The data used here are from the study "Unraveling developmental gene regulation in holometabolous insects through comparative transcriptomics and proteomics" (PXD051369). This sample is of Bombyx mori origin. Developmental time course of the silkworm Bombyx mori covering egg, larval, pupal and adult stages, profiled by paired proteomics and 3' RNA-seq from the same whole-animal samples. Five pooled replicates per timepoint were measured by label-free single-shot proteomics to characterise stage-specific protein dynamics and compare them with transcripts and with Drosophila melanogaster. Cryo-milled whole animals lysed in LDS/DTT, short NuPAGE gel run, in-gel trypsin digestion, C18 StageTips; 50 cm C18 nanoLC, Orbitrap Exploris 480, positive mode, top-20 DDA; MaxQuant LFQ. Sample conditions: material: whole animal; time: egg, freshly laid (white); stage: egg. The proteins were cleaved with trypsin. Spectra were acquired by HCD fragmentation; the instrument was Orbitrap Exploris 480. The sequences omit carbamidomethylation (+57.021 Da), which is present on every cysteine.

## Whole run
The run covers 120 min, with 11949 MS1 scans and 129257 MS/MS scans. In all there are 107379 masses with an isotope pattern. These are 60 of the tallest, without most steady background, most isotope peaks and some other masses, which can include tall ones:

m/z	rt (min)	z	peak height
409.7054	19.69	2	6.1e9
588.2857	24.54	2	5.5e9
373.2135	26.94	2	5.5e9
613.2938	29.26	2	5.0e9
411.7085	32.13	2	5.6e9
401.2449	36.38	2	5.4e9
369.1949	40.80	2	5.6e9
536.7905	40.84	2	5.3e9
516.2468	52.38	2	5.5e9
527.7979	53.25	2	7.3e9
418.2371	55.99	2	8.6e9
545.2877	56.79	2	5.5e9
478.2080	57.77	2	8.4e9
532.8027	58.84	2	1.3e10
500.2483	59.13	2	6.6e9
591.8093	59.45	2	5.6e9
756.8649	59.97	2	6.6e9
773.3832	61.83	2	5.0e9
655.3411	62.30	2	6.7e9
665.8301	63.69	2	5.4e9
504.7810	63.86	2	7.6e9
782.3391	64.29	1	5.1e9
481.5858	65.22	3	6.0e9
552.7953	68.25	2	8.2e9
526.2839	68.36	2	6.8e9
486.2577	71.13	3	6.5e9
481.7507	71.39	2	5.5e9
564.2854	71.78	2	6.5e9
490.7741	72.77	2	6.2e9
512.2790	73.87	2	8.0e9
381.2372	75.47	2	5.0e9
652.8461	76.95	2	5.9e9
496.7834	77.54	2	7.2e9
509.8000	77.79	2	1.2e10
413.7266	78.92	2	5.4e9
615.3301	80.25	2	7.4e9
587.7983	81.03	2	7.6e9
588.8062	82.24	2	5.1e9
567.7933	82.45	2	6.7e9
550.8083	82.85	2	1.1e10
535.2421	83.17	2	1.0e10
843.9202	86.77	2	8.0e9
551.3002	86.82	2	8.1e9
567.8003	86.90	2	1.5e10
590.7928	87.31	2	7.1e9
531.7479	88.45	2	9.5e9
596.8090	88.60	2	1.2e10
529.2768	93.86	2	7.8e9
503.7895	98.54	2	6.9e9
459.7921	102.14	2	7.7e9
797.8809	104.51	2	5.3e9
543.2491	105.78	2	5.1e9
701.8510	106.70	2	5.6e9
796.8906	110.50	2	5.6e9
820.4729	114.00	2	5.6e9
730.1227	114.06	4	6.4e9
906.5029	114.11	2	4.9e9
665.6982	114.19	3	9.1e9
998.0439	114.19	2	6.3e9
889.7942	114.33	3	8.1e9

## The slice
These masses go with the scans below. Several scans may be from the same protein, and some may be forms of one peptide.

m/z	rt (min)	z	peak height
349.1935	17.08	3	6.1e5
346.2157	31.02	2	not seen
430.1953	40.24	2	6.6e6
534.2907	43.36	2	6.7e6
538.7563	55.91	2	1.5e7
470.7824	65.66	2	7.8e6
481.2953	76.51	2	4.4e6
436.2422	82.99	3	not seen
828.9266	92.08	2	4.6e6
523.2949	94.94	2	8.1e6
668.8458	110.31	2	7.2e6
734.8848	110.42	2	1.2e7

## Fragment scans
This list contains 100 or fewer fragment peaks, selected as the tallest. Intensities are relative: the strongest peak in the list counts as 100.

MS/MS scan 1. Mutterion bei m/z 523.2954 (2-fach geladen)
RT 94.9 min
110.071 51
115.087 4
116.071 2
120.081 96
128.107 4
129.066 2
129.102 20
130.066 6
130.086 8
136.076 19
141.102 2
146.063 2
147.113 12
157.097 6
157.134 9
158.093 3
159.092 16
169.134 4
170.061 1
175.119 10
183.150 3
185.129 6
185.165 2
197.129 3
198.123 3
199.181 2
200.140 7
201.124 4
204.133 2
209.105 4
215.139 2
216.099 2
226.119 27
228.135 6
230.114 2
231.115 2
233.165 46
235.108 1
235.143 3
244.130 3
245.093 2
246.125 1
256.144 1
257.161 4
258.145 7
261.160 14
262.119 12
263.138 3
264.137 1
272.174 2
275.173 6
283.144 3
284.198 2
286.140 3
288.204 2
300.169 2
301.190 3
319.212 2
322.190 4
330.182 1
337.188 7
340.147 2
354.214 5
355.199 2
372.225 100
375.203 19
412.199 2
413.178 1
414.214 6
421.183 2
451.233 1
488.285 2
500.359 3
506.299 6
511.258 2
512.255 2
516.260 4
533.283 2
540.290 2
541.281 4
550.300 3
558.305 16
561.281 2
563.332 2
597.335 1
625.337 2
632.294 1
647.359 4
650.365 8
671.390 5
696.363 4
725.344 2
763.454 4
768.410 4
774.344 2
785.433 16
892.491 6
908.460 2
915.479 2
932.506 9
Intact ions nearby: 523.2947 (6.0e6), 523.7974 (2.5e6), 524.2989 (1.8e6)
Fragment ions:
* 147.113 = y1 +K
* 275.173 = y2 +Q
* 372.225 = y3 +P
* 558.305 = y4 +W
* 671.390 = y5 +L
* 785.433 = y6 +N
* 932.506 = y7 +F
* 261.160 = b2 +IF
* 375.203 = b3 +N
* 488.285 = b4 +L
* 129.102 = y1-H2O
* 130.086 = y1-NH3
* 257.161 = y2-H2O
* 258.145 = y2-NH3
* 354.214 = y3-H2O
* 355.199 = y3-NH3
* 540.290 = y4-H2O
* 541.281 = y4-NH3
* 768.410 = y6-NH3
* 915.479 = y7-NH3
* 233.165 = a2
* 198.123 = PQ-CO internal
* 200.140 = NL-CO internal
* 226.119 = PQ internal
* 228.135 = NL internal
* 262.119 = FN internal
* 272.174 = LW-CO internal
* 300.169 = LW internal
* 412.199 = WPQ internal
* 414.214 = NLW internal
* 561.281 = FNLW internal
* 120.081 = F immonium
* 159.092 = W immonium
Putative IDs: {"IFNLWPQK": "99%"}

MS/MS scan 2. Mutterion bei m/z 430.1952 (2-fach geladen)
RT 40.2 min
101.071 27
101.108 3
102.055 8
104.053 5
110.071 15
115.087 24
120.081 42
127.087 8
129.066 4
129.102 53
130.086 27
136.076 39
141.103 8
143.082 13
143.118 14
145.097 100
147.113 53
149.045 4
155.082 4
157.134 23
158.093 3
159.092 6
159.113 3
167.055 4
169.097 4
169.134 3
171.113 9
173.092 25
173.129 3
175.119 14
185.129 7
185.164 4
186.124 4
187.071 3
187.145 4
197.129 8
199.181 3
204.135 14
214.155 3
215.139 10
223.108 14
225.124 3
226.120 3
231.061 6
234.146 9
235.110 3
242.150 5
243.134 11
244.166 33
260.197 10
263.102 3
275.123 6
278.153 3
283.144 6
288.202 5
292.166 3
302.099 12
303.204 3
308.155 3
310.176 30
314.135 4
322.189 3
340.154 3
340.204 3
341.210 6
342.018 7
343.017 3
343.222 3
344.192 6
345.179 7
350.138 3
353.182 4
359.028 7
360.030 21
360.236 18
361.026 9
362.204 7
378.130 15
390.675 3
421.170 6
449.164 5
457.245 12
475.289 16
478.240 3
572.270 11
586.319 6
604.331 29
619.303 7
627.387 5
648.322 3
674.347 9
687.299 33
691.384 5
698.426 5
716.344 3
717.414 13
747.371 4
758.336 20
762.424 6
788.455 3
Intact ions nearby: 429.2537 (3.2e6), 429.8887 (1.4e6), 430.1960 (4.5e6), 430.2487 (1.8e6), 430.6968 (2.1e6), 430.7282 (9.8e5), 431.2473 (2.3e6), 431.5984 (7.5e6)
Fragment ions:
* 147.113 = y1 +K
* 310.176 = y2 +Y
* 457.245 = y3 +F
* 572.270 = y4 +D
* 687.299 = y5 +D
* 758.336 = y6 +A
* 173.092 = b2 +TA
* 129.102 = y1-H2O
* 130.086 = y1-NH3
* 292.166 = y2-H2O
* 155.082 = b2-H2O
* 145.097 = a2
* 302.099 = ADD internal
* 378.130 = DDF internal
* 449.164 = ADDF internal
* 101.108 = K immonium
* 120.081 = F immonium
* 136.076 = Y immonium
Putative IDs: {"TADDFYK": "99%"}

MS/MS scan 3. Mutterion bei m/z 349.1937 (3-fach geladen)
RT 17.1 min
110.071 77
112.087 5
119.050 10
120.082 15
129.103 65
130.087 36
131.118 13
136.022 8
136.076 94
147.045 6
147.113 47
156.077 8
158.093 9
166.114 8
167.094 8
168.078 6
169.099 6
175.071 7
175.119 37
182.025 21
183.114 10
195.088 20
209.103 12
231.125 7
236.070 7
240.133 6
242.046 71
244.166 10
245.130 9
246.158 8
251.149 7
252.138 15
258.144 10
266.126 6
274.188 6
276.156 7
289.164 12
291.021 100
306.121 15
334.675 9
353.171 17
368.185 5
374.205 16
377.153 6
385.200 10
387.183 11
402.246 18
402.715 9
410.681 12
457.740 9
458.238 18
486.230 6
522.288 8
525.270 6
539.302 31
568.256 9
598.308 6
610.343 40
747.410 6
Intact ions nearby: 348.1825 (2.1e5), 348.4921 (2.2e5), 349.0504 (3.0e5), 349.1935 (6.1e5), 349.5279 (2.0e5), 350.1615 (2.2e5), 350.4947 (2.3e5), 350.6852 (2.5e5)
Fragment ions:
* 175.119 = y1 +R
* 289.164 = y2 +N
* 402.246 = y3 +I
* 539.302 = y4 +H
* 610.343 = y5 +A
* 374.205 = y6++ +H
* 402.715 = y7++ +G
* 158.093 = y1-NH3
* 245.130 = b5-H2O++
* 266.126 = GHA internal
* 110.071 = H immonium
* 112.087 = R-NH3 immonium
Putative IDs: {"LQGHAHINR": "99%"}

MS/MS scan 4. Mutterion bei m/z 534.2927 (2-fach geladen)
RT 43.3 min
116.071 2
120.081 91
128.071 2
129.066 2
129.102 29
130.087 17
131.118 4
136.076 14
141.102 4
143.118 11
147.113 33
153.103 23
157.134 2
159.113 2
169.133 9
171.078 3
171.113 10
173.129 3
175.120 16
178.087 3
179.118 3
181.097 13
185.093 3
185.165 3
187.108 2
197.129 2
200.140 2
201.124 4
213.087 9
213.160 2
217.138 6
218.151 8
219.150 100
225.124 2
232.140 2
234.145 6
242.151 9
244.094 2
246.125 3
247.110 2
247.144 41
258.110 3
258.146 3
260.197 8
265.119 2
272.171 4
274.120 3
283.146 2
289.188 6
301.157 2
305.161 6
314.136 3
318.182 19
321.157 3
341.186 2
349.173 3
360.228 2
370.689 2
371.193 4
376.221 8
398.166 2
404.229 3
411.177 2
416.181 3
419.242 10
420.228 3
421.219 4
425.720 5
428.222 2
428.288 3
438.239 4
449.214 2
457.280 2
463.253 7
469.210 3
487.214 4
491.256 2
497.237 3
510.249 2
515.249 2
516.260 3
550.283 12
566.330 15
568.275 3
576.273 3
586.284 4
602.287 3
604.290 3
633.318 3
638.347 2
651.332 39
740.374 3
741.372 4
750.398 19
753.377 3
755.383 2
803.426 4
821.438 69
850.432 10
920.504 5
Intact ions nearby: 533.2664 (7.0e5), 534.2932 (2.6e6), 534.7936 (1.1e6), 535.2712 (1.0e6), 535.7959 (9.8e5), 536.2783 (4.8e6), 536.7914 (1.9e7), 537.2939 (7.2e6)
Fragment ions:
* 147.113 = y1 +K
* 218.151 = y2 +A
* 289.188 = y3 +A
* 376.221 = y4 +S
* 463.253 = y5 +S
* 550.283 = y6 +S
* 651.332 = y7 +T
* 750.398 = y8 +V
* 821.438 = y9 +A
* 920.504 = y10 +V
* 247.144 = b2 +FV
* 318.182 = b3 +A
* 850.432 = b9
* 129.102 = y1-H2O
* 130.087 = y1-NH3
* 200.140 = y2-H2O
* 201.124 = y2-NH3
* 633.318 = y7-H2O
* 803.426 = y9-H2O
* 219.150 = a2
* 143.118 = VA-CO internal
* 171.113 = VA internal
* 120.081 = F immonium
Putative IDs: {"FVAVTSSSAAK": "99%"}

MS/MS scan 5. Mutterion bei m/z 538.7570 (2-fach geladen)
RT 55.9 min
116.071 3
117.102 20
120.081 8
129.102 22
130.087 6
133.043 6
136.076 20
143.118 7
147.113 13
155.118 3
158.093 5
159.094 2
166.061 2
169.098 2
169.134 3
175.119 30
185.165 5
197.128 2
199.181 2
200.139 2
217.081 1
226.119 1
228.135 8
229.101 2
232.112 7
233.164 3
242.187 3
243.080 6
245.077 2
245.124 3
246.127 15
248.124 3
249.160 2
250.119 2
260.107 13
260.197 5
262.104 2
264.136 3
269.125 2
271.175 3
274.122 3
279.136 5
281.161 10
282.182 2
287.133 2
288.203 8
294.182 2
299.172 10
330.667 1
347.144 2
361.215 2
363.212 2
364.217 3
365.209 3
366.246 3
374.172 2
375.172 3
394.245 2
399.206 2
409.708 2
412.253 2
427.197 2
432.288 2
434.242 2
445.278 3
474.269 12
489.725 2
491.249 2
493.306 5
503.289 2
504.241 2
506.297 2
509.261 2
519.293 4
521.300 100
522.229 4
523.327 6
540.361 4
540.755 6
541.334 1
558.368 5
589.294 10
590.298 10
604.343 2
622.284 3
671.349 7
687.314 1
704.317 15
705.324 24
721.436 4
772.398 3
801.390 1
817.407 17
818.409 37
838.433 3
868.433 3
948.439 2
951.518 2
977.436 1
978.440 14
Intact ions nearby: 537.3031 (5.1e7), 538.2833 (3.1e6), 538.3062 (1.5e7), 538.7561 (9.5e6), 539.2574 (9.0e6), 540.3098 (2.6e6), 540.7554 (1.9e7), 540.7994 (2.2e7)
Fragment ions:
* 175.119 = y1 +R
* 288.203 = y2 +L
* 474.269 = y4 +GE
* 589.294 = y5 +D
* 704.317 = y6 +D
* 817.407 = y7 +L
* 977.436 = y8 +C
* 260.107 = b2 +VC
* 158.093 = y1-NH3
* 271.175 = y2-NH3
* 232.112 = a2
* 133.043 = C(cam) immonium
Putative IDs: {"VCLDDGELR": "99%"}

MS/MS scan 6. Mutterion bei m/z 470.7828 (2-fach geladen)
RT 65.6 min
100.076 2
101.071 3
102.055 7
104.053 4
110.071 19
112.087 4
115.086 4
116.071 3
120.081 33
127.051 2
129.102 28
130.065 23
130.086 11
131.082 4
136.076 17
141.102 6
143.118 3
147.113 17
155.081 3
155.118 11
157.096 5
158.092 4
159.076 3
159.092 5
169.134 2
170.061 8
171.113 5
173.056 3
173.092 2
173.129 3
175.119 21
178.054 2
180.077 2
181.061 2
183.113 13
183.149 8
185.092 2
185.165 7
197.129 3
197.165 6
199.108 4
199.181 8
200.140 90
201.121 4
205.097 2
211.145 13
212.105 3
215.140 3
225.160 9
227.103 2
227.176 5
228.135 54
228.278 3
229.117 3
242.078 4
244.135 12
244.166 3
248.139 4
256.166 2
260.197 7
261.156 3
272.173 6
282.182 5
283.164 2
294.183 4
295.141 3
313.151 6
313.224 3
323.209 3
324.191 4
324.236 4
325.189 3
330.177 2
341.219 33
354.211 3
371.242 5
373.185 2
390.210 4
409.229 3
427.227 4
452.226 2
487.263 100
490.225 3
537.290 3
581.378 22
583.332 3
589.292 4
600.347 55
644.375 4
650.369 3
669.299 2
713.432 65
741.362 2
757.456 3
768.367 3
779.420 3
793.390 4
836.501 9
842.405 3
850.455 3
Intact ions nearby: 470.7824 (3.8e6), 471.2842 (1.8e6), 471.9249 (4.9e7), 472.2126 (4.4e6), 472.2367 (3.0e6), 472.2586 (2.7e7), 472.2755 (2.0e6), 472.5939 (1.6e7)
Fragment ions:
* 175.119 = y1 +R
* 390.210 = y4 +GGT
* 487.263 = y5 +P
* 244.135 = y5++
* 600.347 = y6 +I
* 713.432 = y7 +I
* 228.135 = b2 +NL
* 341.219 = b3 +I
* 158.092 = y1-NH3
* 373.185 = y4-NH3
* 323.209 = b3-H2O
* 324.191 = b3-NH3
* 200.140 = a2
* 313.224 = a3
* 131.082 = GT-CO internal
* 155.081 = PG internal
* 159.076 = GT internal
* 183.149 = IP-CO internal
* 199.181 = LI-CO internal
* 211.145 = IP internal
* 212.105 = PGG internal
* 227.176 = LI internal
* 313.151 = PGGT internal
* 325.189 = IPGG internal
* 112.087 = R-NH3 immonium
Putative IDs: {"NLIIPGGTR": "95%"}

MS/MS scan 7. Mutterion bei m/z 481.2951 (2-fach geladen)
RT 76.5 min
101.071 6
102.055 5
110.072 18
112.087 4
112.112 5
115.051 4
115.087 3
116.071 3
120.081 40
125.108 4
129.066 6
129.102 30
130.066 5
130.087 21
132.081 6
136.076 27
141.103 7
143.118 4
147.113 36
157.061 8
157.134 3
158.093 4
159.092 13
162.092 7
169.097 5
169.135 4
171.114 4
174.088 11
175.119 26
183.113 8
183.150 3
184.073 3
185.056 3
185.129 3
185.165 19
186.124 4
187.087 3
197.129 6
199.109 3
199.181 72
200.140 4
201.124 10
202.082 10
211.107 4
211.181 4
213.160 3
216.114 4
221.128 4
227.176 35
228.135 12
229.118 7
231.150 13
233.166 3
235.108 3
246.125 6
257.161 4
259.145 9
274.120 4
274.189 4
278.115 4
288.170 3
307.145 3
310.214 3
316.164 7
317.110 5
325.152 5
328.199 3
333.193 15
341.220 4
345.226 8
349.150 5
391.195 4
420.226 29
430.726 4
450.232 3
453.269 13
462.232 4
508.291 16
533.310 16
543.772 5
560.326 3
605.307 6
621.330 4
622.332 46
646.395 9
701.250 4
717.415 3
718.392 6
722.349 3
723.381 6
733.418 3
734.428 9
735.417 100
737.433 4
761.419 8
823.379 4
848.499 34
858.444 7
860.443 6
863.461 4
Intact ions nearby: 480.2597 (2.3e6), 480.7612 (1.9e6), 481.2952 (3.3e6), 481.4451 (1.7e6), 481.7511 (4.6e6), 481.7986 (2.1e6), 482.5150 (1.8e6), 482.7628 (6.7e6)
Fragment ions:
* 175.119 = y1 +R
* 274.189 = y2 +V
* 345.226 = y3 +A
* 508.291 = y4 +Y
* 622.332 = y5 +N
* 735.417 = y6 +L
* 848.499 = y7 +L
* 227.176 = b2 +IL
* 158.093 = y1-NH3
* 257.161 = y2-NH3
* 328.199 = y3-NH3
* 605.307 = y5-NH3
* 718.392 = y6-NH3
* 199.181 = a2
* 341.220 = LLN internal
* 349.150 = NYA internal
* 112.087 = R-NH3 immonium
* 136.076 = Y immonium
Putative IDs: {"ILLNYAVR": "99%"}
Looks chimeric with: NSDLISWK, charge 2, m/z 481.75; its peaks: y1 147.113, b2 202.082, b3 317.110, y2 333.193, y3 420.226, y4 533.310, y5 646.395, y6 761.419

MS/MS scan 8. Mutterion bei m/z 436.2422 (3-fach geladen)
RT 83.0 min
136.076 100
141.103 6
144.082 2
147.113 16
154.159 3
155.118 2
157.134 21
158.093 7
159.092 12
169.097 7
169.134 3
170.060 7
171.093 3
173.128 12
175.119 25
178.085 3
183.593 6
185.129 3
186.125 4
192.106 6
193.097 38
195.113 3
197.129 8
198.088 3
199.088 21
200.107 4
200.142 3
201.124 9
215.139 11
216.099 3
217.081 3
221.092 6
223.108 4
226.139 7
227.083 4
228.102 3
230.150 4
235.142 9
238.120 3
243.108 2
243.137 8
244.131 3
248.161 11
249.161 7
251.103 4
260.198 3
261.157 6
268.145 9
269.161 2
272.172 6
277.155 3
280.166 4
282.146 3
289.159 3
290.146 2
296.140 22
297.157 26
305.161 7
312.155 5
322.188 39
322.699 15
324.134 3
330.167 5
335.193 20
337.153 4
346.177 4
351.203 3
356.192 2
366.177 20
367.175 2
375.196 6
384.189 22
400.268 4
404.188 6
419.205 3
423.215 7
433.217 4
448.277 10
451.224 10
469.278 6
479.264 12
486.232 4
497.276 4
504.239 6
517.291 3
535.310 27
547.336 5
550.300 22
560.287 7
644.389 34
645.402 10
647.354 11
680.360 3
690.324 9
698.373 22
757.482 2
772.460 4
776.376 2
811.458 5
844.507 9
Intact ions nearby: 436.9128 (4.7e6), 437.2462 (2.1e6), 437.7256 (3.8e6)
Fragment ions:
* 175.119 = y1 +R
* 272.172 = y2 +P
* 400.268 = y3 +K
* 547.336 = y4 +F
* 644.389 = y5 +P
* 322.699 = y5++
* 844.507 = y7 +SL
* 221.092 = b2 +GY
* 158.093 = y1-NH3
* 535.310 = y9-NH3++
* 193.097 = a2
* 312.155 = LES-H2O internal
* 330.167 = LES internal
* 136.076 = Y immonium
Putative IDs: {"GYLESLPFKPR": "99%"}

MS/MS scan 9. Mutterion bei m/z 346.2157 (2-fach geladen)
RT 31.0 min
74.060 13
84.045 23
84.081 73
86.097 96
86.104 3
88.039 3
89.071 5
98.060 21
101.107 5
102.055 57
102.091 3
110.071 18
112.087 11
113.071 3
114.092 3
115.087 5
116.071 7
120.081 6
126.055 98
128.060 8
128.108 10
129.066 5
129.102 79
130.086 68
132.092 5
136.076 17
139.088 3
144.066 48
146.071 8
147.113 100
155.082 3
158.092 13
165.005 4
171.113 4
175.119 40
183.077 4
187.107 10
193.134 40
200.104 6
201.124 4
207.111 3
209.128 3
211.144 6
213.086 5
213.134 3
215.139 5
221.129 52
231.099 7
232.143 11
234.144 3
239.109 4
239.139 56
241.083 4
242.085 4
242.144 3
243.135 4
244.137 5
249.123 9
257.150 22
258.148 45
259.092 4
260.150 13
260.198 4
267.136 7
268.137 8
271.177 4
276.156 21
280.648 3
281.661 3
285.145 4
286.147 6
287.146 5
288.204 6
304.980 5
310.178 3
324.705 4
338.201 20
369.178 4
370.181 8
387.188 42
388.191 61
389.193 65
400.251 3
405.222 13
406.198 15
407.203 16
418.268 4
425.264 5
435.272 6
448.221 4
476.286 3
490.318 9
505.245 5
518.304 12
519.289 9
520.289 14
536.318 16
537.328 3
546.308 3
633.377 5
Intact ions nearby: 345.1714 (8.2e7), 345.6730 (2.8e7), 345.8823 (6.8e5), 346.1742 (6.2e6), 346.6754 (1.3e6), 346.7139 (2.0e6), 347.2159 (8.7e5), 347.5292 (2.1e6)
Fragment ions: -
Putative IDs: unassigned

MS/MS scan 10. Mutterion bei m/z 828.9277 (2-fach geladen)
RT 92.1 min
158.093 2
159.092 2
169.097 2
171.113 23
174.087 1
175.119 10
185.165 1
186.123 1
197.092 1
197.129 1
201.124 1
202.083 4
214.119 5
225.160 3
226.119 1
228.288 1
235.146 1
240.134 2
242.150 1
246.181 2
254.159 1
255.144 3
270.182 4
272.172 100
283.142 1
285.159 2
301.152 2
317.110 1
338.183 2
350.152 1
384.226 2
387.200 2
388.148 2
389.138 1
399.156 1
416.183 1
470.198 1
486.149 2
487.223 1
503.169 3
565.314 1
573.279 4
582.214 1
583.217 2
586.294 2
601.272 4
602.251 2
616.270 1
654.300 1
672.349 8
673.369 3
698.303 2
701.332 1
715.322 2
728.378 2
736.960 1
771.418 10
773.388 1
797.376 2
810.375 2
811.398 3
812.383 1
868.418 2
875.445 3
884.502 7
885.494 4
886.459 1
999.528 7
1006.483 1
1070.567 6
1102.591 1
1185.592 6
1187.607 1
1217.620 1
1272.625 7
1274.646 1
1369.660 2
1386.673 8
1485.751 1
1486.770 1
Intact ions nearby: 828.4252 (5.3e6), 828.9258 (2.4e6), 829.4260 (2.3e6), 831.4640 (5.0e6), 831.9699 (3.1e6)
Fragment ions:
* 175.119 = y1 +R
* 272.172 = y2 +P
* 387.200 = y3 +D
* 573.279 = y4 +W
* 672.349 = y5 +V
* 771.418 = y6 +V
* 884.502 = y7 +I
* 999.528 = y8 +D
* 1070.567 = y9 +A
* 1185.592 = y10 +D
* 1272.625 = y11 +S
* 1386.673 = y12 +N
* 1485.751 = y13 +V
* 171.113 = b2 +VA
* 270.182 = b3 +V
* 384.226 = b4 +N
* 158.093 = y1-NH3
* 255.144 = y2-NH3
* 174.087 = NS-CO internal
* 186.123 = VN-CO internal
* 202.083 = NS internal
* 214.119 = VN internal
* 283.142 = VNS-H2O internal
* 285.159 = AVN internal
* 301.152 = VNS internal
* 317.110 = NSD internal
* 388.148 = NSDA internal
* 159.092 = W immonium
Putative IDs: {"VAVNSDADIVVWDPR as its M+1 isotope": "99%"}

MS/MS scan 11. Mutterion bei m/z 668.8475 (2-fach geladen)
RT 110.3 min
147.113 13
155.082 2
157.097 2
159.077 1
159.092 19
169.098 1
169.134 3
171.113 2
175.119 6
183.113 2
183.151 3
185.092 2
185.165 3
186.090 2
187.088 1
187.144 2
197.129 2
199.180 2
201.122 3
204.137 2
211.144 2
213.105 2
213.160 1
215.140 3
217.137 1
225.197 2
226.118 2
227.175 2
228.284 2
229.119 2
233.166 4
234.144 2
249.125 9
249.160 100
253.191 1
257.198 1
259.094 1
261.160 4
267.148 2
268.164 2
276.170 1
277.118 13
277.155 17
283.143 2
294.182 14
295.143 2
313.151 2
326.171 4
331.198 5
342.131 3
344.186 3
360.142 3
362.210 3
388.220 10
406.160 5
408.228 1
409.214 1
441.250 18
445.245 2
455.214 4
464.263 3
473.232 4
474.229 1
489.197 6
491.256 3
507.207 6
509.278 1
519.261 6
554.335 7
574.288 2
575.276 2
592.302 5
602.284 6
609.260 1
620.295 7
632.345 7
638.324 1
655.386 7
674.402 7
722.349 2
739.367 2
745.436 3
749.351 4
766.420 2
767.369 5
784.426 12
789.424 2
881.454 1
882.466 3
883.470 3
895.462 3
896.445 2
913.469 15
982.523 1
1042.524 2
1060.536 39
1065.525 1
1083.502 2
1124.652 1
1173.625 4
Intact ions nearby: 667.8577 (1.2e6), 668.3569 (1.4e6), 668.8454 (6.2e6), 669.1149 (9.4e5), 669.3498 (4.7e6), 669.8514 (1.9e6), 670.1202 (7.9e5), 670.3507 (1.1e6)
Fragment ions:
* 147.113 = y1 +K
* 294.182 = y2 +F
* 441.250 = y3 +F
* 554.335 = y4 +L
* 655.386 = y5 +T
* 784.426 = y6 +E
* 913.469 = y7 +E
* 1060.536 = y8 +F
* 1173.625 = y9 +I
* 277.155 = b2 +YI
* 896.445 = b7
* 276.170 = y2-H2O
* 766.420 = y6-H2O
* 895.462 = y7-H2O
* 1042.524 = y8-H2O
* 249.160 = a2
* 187.144 = TL-CO internal
* 197.129 = TL-H2O internal
* 215.140 = TL internal
* 233.166 = IF-CO internal
* 249.125 = FE-CO internal
* 259.094 = EE internal
* 261.160 = IF internal
* 267.148 = FF-CO internal
* 277.118 = FE internal
* 295.143 = FF internal
* 342.131 = EET-H2O internal
* 360.142 = EET internal
* 362.210 = TLF internal
* 406.160 = FEE internal
* 408.228 = LFF internal
* 507.207 = FEET internal
* 509.278 = TLFF internal
Putative IDs: {"YIFEETLFFK": "99%"}

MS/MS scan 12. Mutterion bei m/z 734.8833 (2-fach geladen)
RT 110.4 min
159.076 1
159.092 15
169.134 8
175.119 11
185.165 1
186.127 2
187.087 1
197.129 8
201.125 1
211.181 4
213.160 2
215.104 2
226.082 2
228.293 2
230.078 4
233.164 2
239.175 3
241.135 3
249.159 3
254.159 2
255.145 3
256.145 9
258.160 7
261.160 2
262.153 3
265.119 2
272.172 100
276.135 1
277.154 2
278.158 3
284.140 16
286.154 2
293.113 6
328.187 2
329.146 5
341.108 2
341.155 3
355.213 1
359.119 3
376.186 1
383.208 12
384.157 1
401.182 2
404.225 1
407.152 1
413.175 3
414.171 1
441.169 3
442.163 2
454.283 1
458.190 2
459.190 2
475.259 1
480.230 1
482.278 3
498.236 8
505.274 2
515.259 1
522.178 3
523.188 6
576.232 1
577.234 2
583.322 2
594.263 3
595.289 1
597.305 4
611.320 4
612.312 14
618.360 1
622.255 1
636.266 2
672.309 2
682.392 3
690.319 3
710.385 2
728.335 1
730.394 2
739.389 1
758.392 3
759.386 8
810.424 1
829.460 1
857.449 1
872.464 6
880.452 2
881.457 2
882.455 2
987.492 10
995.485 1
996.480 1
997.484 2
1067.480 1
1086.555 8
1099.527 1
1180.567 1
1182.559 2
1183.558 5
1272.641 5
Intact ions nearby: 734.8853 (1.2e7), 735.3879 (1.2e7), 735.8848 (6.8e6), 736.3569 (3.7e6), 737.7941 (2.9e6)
Fragment ions:
* 175.119 = y1 +R
* 272.172 = y2 +P
* 515.259 = y5 +GAD
* 612.312 = y6 +P
* 759.386 = y7 +F
* 872.464 = y8 +L
* 987.492 = y9 +D
* 1086.555 = y10 +V
* 1272.641 = y11 +W
* 197.129 = b2 +VP
* 383.208 = b3 +W
* 482.278 = b4 +V
* 597.305 = b5 +D
* 710.385 = b6 +L
* 857.449 = b7 +F
* 255.145 = y2-NH3
* 498.236 = y5-NH3
* 595.289 = y6-NH3
* 169.134 = a2
* 355.213 = a3
* 454.283 = a4
* 682.392 = a6
* 829.460 = a7
* 215.104 = VD internal
* 233.164 = LF-CO internal
* 256.145 = PW-CO internal
* 258.160 = WV-CO internal
* 261.160 = LF internal
* 284.140 = PW internal
* 286.154 = WV internal
* 328.187 = VDL internal
* 376.186 = DLF internal
* 401.182 = WVD internal
* 475.259 = VDLF internal
* 611.320 = PWVDL internal
* 758.392 = PWVDLF internal
* 159.092 = W immonium
Putative IDs: {"VPWVDLFPGADPR": "99%"}

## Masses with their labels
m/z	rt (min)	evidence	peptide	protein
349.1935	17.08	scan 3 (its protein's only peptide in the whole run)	LQGHAHINR	non-specific serine/threonine protein kinase (A0A8R2ALS8) (rests on one peptide)
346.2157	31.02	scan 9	not assigned	-
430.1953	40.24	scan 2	TADDFYK	dihydropyrimidinase (A0A8R2C6F0)
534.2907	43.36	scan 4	FVAVTSSSAAK	dihydropyrimidinase (A0A8R2C6F0)
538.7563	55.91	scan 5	VCLDDGELR	dihydropyrimidinase (A0A8R2C6F0)
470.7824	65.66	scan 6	NLIIPGGTR	dihydropyrimidinase (A0A8R2C6F0)
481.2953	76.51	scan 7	ILLNYAVR	Protein CLP1 homolog (A0A8R1WFD4)
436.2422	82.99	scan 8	GYLESLPFKPR	ERK
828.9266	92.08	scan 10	VAVNSDADIVVWDPR as its M+1 isotope	dihydropyrimidinase (A0A8R2C6F0)
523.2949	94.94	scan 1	IFNLWPQK	dihydropyrimidinase (A0A8R2C6F0)
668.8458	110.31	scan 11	YIFEETLFFK	ERK
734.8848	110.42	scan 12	VPWVDLFPGADPR	ERK

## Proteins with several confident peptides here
- Scans 1, 2, 4, 5, 6 and 10: 6 peptides of dihydropyrimidinase (A0A8R2C6F0). These scans cover residues 53-61, 90-96, 387-405, 408-422 and 459-467 of its 586 residues.
- Scans 8, 11 and 12: 3 peptides of Mitogen-activated protein kinase (ERK, Q3C2L4). These scans cover residues 265-288 and 349-358 of its 364 residues.